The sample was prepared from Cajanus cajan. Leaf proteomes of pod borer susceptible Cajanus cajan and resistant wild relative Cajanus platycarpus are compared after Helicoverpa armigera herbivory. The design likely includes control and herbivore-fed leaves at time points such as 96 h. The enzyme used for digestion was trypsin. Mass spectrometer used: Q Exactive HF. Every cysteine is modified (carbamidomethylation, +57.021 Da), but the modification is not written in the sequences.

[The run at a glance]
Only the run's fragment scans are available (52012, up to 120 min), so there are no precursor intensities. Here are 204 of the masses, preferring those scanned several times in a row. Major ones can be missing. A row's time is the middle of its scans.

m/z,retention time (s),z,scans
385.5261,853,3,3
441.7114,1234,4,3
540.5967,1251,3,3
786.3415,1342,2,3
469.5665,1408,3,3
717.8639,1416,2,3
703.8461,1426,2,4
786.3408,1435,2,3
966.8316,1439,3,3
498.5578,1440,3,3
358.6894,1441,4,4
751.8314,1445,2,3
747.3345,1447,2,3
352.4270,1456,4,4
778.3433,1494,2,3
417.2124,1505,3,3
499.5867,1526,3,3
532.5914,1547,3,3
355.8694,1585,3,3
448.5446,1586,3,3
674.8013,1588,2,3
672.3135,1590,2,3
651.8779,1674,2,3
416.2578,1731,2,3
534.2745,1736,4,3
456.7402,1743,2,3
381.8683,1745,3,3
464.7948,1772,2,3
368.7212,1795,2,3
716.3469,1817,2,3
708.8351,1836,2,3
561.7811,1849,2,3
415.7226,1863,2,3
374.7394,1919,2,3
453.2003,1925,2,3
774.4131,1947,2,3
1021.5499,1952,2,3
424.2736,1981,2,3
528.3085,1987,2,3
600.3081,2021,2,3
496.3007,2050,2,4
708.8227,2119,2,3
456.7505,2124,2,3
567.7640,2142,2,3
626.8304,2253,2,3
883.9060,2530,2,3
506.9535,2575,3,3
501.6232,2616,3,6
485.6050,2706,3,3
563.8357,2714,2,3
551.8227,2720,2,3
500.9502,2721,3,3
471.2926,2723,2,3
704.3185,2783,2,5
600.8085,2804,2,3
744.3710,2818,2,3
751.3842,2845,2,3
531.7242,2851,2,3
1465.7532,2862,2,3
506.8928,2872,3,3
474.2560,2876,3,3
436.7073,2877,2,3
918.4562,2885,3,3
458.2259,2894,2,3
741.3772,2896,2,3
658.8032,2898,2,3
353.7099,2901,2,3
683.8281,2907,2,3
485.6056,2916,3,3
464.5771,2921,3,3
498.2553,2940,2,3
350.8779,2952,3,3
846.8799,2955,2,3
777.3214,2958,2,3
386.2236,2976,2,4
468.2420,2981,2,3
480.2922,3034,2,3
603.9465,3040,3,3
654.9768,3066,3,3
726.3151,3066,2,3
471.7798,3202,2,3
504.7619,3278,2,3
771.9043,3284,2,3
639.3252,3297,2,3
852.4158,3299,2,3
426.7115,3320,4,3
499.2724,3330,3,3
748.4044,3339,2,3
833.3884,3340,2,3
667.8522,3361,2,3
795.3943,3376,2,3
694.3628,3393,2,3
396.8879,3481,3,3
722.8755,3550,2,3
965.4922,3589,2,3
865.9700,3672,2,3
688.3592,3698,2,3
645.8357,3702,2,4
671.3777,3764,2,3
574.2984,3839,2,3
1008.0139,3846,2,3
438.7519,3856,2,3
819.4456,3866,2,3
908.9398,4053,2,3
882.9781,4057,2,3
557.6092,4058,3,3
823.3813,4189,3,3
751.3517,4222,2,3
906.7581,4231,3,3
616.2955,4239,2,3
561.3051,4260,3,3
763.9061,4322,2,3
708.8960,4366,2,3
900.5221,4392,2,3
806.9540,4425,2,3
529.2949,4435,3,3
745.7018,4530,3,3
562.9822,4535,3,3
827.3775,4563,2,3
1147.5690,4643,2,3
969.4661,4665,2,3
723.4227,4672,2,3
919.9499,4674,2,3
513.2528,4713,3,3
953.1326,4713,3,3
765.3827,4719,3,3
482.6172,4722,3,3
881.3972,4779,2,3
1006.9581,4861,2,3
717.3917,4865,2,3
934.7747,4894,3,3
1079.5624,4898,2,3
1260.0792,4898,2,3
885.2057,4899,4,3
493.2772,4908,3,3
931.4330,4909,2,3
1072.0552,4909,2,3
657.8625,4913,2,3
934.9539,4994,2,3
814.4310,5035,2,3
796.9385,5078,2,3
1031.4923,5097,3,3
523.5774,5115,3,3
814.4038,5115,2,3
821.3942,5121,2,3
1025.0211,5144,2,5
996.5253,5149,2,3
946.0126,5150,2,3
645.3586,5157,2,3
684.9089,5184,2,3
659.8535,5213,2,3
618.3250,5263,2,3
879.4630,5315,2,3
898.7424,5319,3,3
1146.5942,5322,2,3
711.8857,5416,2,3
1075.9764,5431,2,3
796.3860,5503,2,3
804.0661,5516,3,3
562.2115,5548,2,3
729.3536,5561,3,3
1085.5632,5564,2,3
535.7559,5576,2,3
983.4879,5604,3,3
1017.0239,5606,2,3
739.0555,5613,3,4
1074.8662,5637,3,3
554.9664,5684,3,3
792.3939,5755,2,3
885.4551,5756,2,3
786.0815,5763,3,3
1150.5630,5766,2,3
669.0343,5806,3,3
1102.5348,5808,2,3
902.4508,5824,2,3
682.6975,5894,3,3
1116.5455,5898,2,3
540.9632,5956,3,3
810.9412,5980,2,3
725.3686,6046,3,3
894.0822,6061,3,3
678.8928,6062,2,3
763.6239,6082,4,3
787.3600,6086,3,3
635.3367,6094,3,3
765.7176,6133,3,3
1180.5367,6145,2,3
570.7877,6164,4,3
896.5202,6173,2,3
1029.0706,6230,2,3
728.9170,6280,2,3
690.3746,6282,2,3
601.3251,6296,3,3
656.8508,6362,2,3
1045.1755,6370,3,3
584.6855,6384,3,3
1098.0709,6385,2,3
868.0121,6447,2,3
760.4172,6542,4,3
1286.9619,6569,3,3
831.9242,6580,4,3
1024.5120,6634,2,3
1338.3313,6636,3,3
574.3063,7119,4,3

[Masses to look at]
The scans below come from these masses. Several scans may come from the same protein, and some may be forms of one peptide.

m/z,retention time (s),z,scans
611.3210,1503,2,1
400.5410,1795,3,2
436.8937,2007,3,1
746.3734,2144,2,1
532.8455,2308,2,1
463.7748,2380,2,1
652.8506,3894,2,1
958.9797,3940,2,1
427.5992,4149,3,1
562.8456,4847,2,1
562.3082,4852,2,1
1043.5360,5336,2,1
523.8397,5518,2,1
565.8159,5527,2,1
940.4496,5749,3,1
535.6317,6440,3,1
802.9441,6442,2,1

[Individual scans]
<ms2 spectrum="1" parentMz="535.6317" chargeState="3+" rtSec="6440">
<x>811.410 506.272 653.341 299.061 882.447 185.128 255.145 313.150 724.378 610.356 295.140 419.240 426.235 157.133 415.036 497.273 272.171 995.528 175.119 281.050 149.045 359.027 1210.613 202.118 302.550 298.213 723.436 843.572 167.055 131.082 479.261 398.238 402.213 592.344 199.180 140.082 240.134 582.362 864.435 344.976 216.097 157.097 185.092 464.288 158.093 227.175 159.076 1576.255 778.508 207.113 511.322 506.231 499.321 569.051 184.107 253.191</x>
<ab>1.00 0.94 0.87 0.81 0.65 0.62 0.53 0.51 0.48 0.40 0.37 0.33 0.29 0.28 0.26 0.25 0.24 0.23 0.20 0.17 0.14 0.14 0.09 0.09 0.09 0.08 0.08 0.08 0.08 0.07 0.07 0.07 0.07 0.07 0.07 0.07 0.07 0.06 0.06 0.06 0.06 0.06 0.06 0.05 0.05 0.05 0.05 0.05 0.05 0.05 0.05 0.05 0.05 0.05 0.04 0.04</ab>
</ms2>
Possible sequences: {"IALPSQLASAFSFPR": "secure"}
Peak identities: 131.08 = int(AS-CO), 157.10 = int(PS-CO), 157.13 = a2+, 158.09 = y1-NH3+, 159.08 = int(AS), 175.12 = y1+, 185.09 = int(PS), 185.13 = b2+, 216.10 = int(SQ), 255.15 = y2-NH3+, 272.17 = y2+, 295.14 = int(PSQ-H2O), 298.21 = b3+, 313.15 = int(PSQ), 402.21 = y3-NH3+, 419.24 = y3+, 426.24 = int(LPSQ), 464.29 = b5-H2O+, 497.27 = int(PSQLA), 506.27 = y4+, 582.36 = a6+, 592.34 = b6-H2O+, 610.36 = b6+, 653.34 = y5+, 723.44 = b7+, 724.38 = y6+, 811.41 = y7+, 864.44 = y8-H2O+, 882.45 = y8+, 995.53 = y9+, 1210.61 = y11+

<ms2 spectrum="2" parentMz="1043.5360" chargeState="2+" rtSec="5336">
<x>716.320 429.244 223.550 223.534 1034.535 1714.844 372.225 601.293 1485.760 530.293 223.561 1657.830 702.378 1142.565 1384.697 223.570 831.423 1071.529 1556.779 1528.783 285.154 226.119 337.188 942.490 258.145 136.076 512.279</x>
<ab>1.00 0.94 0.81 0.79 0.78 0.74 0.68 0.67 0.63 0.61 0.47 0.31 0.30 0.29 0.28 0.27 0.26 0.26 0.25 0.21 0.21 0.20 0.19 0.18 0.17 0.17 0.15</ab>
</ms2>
Possible sequences: {"VRTEDDLLEAIETATGPQK": "secure"}
Peak identities: 226.12 = int(PQ), 258.15 = y2-NH3+, 372.23 = y3+, 429.24 = y4+, 512.28 = y5-H2O+, 530.29 = y5+, 601.29 = b5+, 702.38 = y7+, 716.32 = b6+, 831.42 = y8+, 942.49 = b8+, 1034.54 = prec-H2O++, 1071.53 = b9+, 1142.57 = b10+, 1384.70 = b12+, 1485.76 = b13+, 1528.78 = a14+, 1556.78 = b14+, 1657.83 = b15+, 1714.84 = b16+

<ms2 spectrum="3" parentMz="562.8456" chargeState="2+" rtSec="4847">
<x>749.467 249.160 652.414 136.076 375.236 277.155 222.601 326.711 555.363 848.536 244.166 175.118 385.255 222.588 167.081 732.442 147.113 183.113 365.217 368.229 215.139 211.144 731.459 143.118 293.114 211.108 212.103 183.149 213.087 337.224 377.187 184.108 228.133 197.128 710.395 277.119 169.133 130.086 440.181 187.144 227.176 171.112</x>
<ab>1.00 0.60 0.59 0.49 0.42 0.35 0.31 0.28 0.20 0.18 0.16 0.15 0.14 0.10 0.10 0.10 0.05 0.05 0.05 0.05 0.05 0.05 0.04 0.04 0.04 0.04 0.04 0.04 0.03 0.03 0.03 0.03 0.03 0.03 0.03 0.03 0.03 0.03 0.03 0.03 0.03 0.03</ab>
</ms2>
Possible sequences: {"IYVPPGIPLR": "secure"}
Peak identities: 136.08 = immonium Y, 143.12 = int(GI-CO), 169.13 = int(VP-CO), 171.11 = int(GI), 175.12 = y1+, 183.15 = int(IP-CO), 197.13 = int(VP), 211.14 = int(IP), 249.16 = a2+, 277.16 = b2+, 326.71 = y6++, 365.22 = int(PPGI), 368.23 = y3-NH3+, 375.24 = y7++, 385.26 = y3+, 555.36 = y5+, 652.41 = y6+, 732.44 = y7-NH3+, 749.47 = y7+, 848.54 = y8+

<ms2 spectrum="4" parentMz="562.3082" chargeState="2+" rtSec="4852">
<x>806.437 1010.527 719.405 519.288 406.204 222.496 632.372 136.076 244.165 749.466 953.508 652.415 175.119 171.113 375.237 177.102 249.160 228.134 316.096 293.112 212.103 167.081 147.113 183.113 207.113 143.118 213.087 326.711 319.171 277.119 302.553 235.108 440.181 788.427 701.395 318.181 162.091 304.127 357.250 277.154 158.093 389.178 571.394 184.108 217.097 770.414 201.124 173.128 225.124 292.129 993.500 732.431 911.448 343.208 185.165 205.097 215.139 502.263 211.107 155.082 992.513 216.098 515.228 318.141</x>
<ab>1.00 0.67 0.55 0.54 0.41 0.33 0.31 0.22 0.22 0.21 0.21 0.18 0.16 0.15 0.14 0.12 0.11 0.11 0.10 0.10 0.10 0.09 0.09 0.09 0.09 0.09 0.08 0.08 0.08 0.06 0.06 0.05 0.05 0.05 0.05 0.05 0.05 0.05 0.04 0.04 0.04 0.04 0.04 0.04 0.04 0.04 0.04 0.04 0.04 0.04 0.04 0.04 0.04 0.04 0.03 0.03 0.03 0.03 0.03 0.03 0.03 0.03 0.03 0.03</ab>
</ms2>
Possible sequences: {"LGFSSLLSGSR": "secure"}
Peak identities: 143.12 = a2+, 158.09 = y1-NH3+, 171.11 = b2+, 173.13 = int(SL-CO), 175.12 = y1+, 177.10 = int(GF-CO), 183.11 = int(SL-H2O), 201.12 = int(SL), 205.10 = int(GF), 207.11 = int(FS-CO), 217.10 = int(FS-H2O), 235.11 = int(FS), 292.13 = int(GFS), 318.18 = b3+, 319.17 = y3+, 389.18 = y4-NH3+, 406.20 = y4+, 502.26 = y5-NH3+, 519.29 = y5+, 632.37 = y6+, 701.40 = y7-H2O+, 719.41 = y7+, 788.43 = y8-H2O+, 806.44 = y8+, 953.51 = y9+, 992.51 = y10-H2O+, 993.50 = y10-NH3+, 1010.53 = y10+

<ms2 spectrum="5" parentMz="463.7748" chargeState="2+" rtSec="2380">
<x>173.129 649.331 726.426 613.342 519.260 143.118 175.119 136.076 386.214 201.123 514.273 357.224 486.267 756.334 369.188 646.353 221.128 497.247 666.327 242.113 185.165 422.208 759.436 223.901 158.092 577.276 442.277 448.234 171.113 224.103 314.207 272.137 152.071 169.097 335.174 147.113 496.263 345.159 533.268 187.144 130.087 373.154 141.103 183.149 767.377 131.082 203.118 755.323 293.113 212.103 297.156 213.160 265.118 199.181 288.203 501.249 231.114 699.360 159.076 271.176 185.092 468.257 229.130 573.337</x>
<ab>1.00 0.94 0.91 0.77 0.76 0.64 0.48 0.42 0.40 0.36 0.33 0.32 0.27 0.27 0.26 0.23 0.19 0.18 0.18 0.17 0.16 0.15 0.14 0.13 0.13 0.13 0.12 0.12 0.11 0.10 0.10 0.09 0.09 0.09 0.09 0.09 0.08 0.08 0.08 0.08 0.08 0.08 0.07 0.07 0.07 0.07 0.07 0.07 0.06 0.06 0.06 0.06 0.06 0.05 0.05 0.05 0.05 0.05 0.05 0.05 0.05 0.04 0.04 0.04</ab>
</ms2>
Possible sequences: {"SIIVQPNR": "secure"}
Peak identities: 158.09 = y1-NH3+, 173.13 = a2+, 175.12 = y1+, 201.12 = b2+, 272.14 = y2-NH3+, 314.21 = b3+, 369.19 = y3-NH3+, 386.21 = y3+, 496.26 = y4-H2O+, 497.25 = y4-NH3+, 514.27 = y4+, 613.34 = y5+, 726.43 = y6+

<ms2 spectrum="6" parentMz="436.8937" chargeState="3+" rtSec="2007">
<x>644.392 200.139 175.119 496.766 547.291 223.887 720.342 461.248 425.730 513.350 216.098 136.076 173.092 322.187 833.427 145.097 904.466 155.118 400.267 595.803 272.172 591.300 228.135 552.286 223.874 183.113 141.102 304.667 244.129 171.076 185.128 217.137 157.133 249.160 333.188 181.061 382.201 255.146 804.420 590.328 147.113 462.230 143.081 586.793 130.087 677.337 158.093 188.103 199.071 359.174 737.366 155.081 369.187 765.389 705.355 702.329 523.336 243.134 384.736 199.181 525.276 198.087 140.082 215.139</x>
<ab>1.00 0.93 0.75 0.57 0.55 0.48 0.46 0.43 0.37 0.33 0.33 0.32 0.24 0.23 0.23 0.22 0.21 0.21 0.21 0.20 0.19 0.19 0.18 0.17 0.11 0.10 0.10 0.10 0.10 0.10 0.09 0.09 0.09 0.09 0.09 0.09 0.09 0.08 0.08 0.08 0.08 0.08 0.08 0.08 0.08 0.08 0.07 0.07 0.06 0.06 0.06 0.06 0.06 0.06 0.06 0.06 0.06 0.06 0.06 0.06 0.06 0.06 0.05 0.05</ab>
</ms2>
Possible sequences: {"TNTAALENYRR": "secure"}
Peak identities: 136.08 = immonium Y, 143.08 = int(AA), 145.10 = int(TA-CO), 155.08 = int(TA-H2O), 157.13 = int(AL-CO), 158.09 = y1-NH3+, 173.09 = int(TA), 175.12 = y1+, 185.13 = int(AL), 188.10 = a2+, 198.09 = b2-H2O+, 199.07 = b2-NH3+, 215.14 = int(LE-CO), 216.10 = b2+, 243.13 = int(LE), 244.13 = int(TAA), 304.67 = y4++, 369.19 = y5++, 425.73 = y6++, 461.25 = y7++, 496.77 = y8++, 547.29 = y9++, 591.30 = y4-NH3+, 595.80 = y10-NH3++, 720.34 = y5-NH3+, 737.37 = y5+, 833.43 = y6-NH3+, 904.47 = y7-NH3+

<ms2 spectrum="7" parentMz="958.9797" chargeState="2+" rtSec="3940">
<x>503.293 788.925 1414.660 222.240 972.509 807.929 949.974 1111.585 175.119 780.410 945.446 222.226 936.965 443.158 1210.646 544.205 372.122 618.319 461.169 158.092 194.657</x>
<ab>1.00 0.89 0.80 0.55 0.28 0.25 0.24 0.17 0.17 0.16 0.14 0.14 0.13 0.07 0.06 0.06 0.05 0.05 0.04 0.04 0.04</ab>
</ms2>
Possible sequences: {"[Acetyl]-MESATQVRPSAVDGTLGR": "probable"}
Peak identities: 158.09 = y1-NH3+, 175.12 = y1+, 372.12 = b3-H2O+, 443.16 = b4-H2O+, 461.17 = b4+, 503.29 = y5+, 544.21 = b5-H2O+, 618.32 = y6+, 807.93 = y16++, 945.45 = b8+, 949.97 = prec-H2O++, 972.51 = y10+, 1111.59 = y11-NH3+, 1210.65 = y12-NH3+, 1414.66 = b13+

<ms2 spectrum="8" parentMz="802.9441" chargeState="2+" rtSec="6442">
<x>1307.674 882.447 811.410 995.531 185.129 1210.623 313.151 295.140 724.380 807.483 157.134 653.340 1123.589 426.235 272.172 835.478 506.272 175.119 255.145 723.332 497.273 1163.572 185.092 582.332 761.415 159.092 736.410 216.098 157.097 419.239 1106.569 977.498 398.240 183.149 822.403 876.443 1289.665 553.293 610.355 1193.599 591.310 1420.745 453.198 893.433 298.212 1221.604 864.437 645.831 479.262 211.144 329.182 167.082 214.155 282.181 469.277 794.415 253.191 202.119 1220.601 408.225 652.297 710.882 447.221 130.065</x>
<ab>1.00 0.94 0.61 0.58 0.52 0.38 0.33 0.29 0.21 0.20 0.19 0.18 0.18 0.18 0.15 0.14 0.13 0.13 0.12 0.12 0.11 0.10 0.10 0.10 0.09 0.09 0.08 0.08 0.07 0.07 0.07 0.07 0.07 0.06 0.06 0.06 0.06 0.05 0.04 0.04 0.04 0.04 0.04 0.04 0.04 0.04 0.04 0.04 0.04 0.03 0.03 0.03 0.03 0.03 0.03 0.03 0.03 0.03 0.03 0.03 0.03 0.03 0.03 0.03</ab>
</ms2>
The same neutral mass as scan 1, in a different charge state and at about the same time. The peaks in common include that scan's y3+, y4+, y5+, y6+, y7+, y8+, y9+ and y11+.
Possible sequences: {"IALPSQLASAFSFPR": "secure"}
Peak identities: 157.10 = int(PS-CO), 157.13 = a2+, 167.08 = int(PS-H2O), 175.12 = y1+, 183.15 = int(LP-CO), 185.09 = int(PS), 185.13 = b2+, 211.14 = int(LP), 216.10 = int(SQ), 255.15 = y2-NH3+, 272.17 = y2+, 282.18 = int(ALP), 295.14 = int(PSQ-H2O), 298.21 = b3+, 313.15 = int(PSQ), 329.18 = int(SQL), 419.24 = y3+, 426.24 = int(LPSQ), 497.27 = int(PSQLA), 506.27 = y4+, 553.29 = y10-H2O++, 610.36 = b6+, 645.83 = y12-NH3++, 653.34 = y5+, 710.88 = y13++, 724.38 = y6+, 811.41 = y7+, 864.44 = y8-H2O+, 882.45 = y8+, 995.53 = y9+, 1106.57 = y10-NH3+, 1123.59 = y10+, 1193.60 = y11-NH3+, 1210.62 = y11+, 1289.67 = y12-H2O+, 1307.67 = y12+

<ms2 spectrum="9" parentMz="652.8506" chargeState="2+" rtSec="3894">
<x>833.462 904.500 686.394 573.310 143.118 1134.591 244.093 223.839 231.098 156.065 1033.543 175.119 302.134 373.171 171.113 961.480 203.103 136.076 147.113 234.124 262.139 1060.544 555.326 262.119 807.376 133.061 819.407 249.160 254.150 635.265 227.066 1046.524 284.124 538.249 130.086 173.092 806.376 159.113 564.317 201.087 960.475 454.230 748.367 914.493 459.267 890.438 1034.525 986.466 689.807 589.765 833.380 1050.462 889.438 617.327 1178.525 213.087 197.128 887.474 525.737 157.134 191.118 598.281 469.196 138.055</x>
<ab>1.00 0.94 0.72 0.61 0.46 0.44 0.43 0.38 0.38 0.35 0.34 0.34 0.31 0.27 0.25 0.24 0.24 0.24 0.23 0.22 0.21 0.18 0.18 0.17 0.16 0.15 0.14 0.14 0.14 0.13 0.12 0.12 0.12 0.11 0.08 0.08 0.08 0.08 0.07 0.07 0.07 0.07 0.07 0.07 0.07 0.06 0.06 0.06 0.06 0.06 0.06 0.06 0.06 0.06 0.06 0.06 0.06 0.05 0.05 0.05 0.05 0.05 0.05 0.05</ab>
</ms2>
Possible sequences: {"AVTEAFINAAAAR": "secure"}
Peak identities: 143.12 = a2+, 171.11 = b2+, 173.09 = int(EA-CO), 175.12 = y1+, 201.09 = int(EA), 203.10 = int(TE-CO), 213.09 = int(TE-H2O), 231.10 = int(TE), 254.15 = b3-H2O+, 284.12 = int(TEA-H2O), 302.13 = int(TEA), 454.23 = b5-H2O+, 459.27 = y5+, 573.31 = y6+, 617.33 = y12++, 686.39 = y7+, 833.46 = y8+, 887.47 = y9-NH3+, 904.50 = y9+, 1033.54 = y10+, 1134.59 = y11+

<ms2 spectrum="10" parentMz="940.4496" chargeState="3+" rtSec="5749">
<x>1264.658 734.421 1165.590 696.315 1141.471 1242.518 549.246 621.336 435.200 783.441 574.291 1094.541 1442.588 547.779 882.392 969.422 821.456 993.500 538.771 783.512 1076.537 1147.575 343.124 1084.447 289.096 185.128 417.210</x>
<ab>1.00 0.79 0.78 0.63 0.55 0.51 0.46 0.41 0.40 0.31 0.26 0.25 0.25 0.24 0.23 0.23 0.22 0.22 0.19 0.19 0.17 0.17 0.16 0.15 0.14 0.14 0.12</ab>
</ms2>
Possible sequences: {"HIQELLSGDTAVIAETGDSWFNCQK": "secure"}
Peak identities: 185.13 = int(IA), 289.10 = int(CQ), 435.20 = y3+, 538.77 = b10-H2O++, 547.78 = b10++, 549.25 = y4+, 574.29 = b11-H2O++, 621.34 = b5+, 696.32 = y5+, 734.42 = b6+, 821.46 = b7+, 882.39 = y6+, 969.42 = y7+, 993.50 = b9+, 1076.54 = b10-H2O+, 1084.45 = y8+, 1094.54 = b10+, 1141.47 = y9+, 1147.58 = b11-H2O+, 1165.59 = b11+, 1242.52 = y10+, 1264.66 = b12+, 1442.59 = y12+

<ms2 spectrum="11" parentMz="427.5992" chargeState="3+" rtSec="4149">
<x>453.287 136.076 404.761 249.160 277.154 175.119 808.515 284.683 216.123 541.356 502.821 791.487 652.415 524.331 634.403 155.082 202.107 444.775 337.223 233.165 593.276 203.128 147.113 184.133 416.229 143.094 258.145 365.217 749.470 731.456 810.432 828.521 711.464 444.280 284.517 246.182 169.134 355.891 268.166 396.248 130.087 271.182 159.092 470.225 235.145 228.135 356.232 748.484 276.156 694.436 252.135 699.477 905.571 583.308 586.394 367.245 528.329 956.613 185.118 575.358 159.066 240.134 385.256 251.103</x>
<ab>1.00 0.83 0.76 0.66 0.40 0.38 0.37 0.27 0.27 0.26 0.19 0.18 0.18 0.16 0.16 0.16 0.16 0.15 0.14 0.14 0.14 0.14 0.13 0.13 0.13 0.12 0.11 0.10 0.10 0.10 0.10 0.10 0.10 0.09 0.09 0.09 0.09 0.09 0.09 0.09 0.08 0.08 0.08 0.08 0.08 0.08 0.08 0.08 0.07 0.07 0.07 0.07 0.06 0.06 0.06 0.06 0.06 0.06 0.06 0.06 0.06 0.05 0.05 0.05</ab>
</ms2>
Against scan 3, this peptide measures about 156.10 Da heavier. Shared peaks include scan 3's b2+ and y1+. Moved by the same mass, divided by the ion's charge: scan 3's y3+ to 541.36 (y4+ here), y5+ to 711.46 (y6+ here), y6+ to 808.52 (y7+ here), y6++ to 404.76 (y7++ here), y7+ to 905.57 (y8+ here).
Possible sequences: {"IYVPPGIPLRR": "secure"}
Peak identities: 136.08 = immonium Y, 155.08 = int(PG), 175.12 = y1+, 249.16 = a2+, 252.14 = int(PPG), 268.17 = int(PGI), 271.18 = y4++, 277.15 = b2+, 356.23 = y6++, 365.22 = int(PPGI), 367.25 = int(PLR), 396.25 = y7-NH3++, 404.76 = y7++, 444.78 = y8-NH3++, 453.29 = y8++, 502.82 = y9++, 524.33 = y4-NH3+, 541.36 = y4+, 575.36 = int(PPGIPL), 634.40 = int(PGIPLR), 694.44 = y6-NH3+, 711.46 = y6+, 791.49 = y7-NH3+, 808.52 = y7+, 905.57 = y8+

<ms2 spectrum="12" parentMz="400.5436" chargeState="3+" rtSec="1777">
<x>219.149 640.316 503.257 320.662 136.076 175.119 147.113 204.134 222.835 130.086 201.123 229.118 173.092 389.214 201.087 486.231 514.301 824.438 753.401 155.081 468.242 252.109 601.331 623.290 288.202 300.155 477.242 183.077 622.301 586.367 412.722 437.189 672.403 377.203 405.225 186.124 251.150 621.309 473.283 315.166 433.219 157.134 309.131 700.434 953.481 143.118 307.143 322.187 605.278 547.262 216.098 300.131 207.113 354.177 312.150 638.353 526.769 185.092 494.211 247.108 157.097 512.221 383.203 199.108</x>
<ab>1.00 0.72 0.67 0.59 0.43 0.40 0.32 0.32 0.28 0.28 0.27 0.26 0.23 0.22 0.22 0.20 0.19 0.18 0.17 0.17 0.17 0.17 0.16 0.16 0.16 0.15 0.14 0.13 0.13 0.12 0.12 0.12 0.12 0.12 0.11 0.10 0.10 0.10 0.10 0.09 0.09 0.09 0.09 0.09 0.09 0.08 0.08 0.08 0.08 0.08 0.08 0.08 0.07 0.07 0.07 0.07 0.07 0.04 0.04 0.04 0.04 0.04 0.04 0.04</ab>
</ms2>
Possible sequences: {"FVEAIHNGQGK": "secure"}
Peak identities: 130.09 = y1-NH3+, 147.11 = y1+, 173.09 = int(EA-CO), 183.08 = int(EA-H2O), 186.12 = y2-H2O+, 201.09 = int(EA), 201.12 = int(VE-CO), 204.13 = y2+, 219.15 = a2+, 229.12 = int(VE), 251.15 = int(IH), 252.11 = int(HN), 300.13 = int(NGQ), 300.16 = int(VEA), 309.13 = int(HNG), 312.15 = y6-NH3++, 315.17 = y3-NH3+, 320.66 = y6++, 322.19 = int(AIH), 377.20 = y7++, 389.21 = y4+, 412.72 = y8++, 437.19 = int(HNGQ), 468.24 = y9-H2O++, 477.24 = y9++, 486.23 = y5-NH3+, 503.26 = y5+, 623.29 = y6-NH3+, 640.32 = y6+, 753.40 = y7+, 824.44 = y8+, 953.48 = y9+

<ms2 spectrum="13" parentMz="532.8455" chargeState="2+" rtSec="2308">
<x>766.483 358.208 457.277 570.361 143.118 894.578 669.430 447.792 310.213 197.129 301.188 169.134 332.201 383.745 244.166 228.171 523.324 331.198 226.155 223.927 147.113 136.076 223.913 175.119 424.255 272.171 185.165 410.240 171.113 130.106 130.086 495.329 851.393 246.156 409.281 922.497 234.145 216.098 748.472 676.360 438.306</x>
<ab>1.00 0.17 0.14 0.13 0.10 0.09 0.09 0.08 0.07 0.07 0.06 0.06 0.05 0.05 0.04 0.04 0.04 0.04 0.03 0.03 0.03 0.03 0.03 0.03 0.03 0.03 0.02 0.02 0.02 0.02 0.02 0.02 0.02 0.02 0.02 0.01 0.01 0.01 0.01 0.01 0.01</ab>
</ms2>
Possible sequences: {"AVKPVIVGGPK": "favoured", "AVKPVLVGGPK": "outside chance"}
Peak identities under the best match: 130.09 = y1-NH3+, 143.12 = a2+, 147.11 = y1+, 169.13 = int(PV-CO), 171.11 = b2+, 197.13 = int(PV), 226.16 = y2-H2O+, 228.17 = int(VK), 244.17 = y2+, 301.19 = y3+, 310.21 = int(PVI), 358.21 = y4+, 383.75 = y8++, 409.28 = int(PVIV), 438.31 = int(KPVI), 447.79 = y9++, 457.28 = y5+, 495.33 = b5+, 523.32 = int(PVIVGG), 570.36 = y6+, 669.43 = y7+, 766.48 = y8+, 894.58 = y9+

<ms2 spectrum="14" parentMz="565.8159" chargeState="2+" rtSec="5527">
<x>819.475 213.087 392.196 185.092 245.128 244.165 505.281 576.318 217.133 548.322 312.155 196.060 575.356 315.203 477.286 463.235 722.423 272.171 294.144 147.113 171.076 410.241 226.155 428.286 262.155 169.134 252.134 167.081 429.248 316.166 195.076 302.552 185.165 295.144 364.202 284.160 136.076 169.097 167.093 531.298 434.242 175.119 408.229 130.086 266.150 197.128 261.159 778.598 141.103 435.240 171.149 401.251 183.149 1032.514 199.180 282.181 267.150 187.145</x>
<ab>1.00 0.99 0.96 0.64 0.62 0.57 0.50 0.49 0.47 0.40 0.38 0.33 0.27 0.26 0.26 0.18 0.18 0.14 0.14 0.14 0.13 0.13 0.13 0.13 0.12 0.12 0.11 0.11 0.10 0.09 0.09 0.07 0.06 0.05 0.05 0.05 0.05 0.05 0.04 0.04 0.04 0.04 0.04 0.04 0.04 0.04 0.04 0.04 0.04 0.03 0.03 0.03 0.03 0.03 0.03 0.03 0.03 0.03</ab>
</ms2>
Possible sequences: {"DPVPFFLAPK": "secure"}
Peak identities: 130.09 = y1-NH3+, 141.10 = int(AP-CO), 147.11 = y1+, 169.10 = int(AP), 169.13 = int(PV-CO), 185.09 = a2+, 195.08 = b2-H2O+, 197.13 = int(PV), 213.09 = b2+, 217.13 = int(PF-CO), 226.16 = y2-H2O+, 244.17 = y2+, 245.13 = int(PF), 261.16 = int(FL), 267.15 = int(FF-CO), 282.18 = int(LAP), 284.16 = a3+, 294.14 = b3-H2O+, 295.14 = int(FF), 312.16 = b3+, 315.20 = y3+, 392.20 = int(PFF), 408.23 = int(FFL), 410.24 = y7++, 428.29 = y4+, 429.25 = int(FLAP), 505.28 = int(PFFL), 575.36 = y5+, 576.32 = int(PFFLA), 722.42 = y6+, 819.48 = y7+

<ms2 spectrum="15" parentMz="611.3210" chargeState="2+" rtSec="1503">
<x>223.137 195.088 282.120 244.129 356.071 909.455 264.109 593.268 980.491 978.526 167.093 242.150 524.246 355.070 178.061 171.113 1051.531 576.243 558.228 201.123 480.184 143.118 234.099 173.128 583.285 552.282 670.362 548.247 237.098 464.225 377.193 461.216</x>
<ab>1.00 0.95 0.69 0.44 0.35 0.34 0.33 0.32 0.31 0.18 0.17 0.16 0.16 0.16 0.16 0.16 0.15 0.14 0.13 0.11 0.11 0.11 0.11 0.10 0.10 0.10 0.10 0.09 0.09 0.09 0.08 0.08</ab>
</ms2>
Possible sequences: {"VAAANSRPPNPQ": "probable"}
Peak identities: 143.12 = a2+, 171.11 = b2+, 242.15 = b3+, 244.13 = y2+, 552.28 = y5+, 670.36 = b7+, 909.46 = y8+, 980.49 = y9+, 1051.53 = y10+

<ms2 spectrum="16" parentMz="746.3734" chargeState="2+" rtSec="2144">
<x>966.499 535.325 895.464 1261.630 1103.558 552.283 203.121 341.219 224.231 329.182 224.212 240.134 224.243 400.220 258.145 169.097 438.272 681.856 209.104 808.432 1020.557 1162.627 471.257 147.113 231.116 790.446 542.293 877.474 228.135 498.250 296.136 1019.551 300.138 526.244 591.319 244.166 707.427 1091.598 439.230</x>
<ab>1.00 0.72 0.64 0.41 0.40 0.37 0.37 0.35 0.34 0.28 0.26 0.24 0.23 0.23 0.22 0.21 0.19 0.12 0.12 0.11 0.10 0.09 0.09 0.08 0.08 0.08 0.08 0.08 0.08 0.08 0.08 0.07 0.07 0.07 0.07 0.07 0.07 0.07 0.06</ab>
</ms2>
Possible sequences: {"MVSAHASQQIYTR": "secure"}
Peak identities: 203.12 = a2+, 209.10 = int(AH), 231.12 = b2+, 240.13 = int(VSA-H2O), 258.15 = int(VSA), 296.14 = int(SAH), 300.14 = b3-H2O+, 439.23 = y3+, 498.25 = a5+, 526.24 = b5+, 552.28 = y9++, 808.43 = y6+, 895.46 = y7+, 966.50 = y8+, 1103.56 = y9+, 1261.63 = y11+

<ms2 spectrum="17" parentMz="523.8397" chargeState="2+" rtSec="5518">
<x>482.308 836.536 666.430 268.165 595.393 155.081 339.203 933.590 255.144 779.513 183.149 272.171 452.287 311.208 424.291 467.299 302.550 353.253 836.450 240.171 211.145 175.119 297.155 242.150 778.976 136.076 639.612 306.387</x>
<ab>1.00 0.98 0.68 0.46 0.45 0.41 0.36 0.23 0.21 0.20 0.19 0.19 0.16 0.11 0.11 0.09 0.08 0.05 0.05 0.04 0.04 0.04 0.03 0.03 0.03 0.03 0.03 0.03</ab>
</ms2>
Possible sequences: {"IPGLALPIPR": "secure"}
Peak identities: 155.08 = int(PG), 175.12 = y1+, 183.15 = a2+, 211.15 = b2+, 240.17 = a3+, 242.15 = int(GLA), 255.14 = y2-NH3+, 268.17 = b3+, 272.17 = y2+, 339.20 = int(PGLA), 424.29 = a5+, 452.29 = b5+, 467.30 = y9++, 482.31 = y4+, 595.39 = y5+, 666.43 = y6+, 779.51 = y7+, 836.54 = y8+, 933.59 = y9+

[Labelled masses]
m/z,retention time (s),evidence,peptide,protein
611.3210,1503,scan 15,VAAANSRPPNPQ,pyruvate decarboxylase (A0A151RLA2)
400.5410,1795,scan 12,FVEAIHNGQGK,pyruvate decarboxylase (A0A151RLA2)
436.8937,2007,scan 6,TNTAALENYRR,pyruvate decarboxylase (A0A151RLA2)
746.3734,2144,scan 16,MVSAHASQQIYTR,40S ribosomal protein S25 (A0A151TGB9)
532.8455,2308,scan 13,AVKPVIVGGPK (I or L uncertain),pyruvate decarboxylase (A0A151RLA2)
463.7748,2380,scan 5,SIIVQPNR,pyruvate decarboxylase (A0A151RLA2)
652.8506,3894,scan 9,AVTEAFINAAAAR,Basic 7S globulin (A0A151SLE6)
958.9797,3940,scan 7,[Acetyl]-MESATQVRPSAVDGTLGR,pyruvate decarboxylase (A0A151RLA2)
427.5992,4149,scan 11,IYVPPGIPLRR,pyruvate decarboxylase (A0A151RLA2)
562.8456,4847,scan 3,IYVPPGIPLR,pyruvate decarboxylase (A0A151RLA2)
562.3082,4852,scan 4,LGFSSLLSGSR,Basic 7S globulin (A0A151SLE6)
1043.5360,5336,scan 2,VRTEDDLLEAIETATGPQK,pyruvate decarboxylase (A0A151RLA2)
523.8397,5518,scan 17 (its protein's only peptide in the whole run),IPGLALPIPR,"Anthocyanidin 5,3-O-glucosyltransferase (A0A151QUC1) (rests on one peptide)"
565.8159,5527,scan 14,DPVPFFLAPK,pyruvate decarboxylase (A0A151RLA2)
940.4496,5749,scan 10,HIQELLSGDTAVIAETGDSWFNCQK,pyruvate decarboxylase (A0A151RLA2)
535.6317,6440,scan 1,IALPSQLASAFSFPR,Basic 7S globulin (A0A151SLE6)
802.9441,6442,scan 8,IALPSQLASAFSFPR,Basic 7S globulin (A0A151SLE6)

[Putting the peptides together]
- Scans 1, 4, 8 and 9: 3 peptides of Basic 7S globulin (KK1_001789, A0A151SLE6). These scans cover residues 9-23, 130-142 and 237-247 of its 259 residues.
- Scans 2, 3, 5, 6, 7, 10, 11, 12, 13, 14 and 15: 11 peptides of pyruvate decarboxylase (KK1_035244, A0A151RLA2). These scans cover residues 1-18, 187-196, 217-227, 312-319, 346-367, 381-405, 500-510, 516-534 and 560-571 of its 571 residues.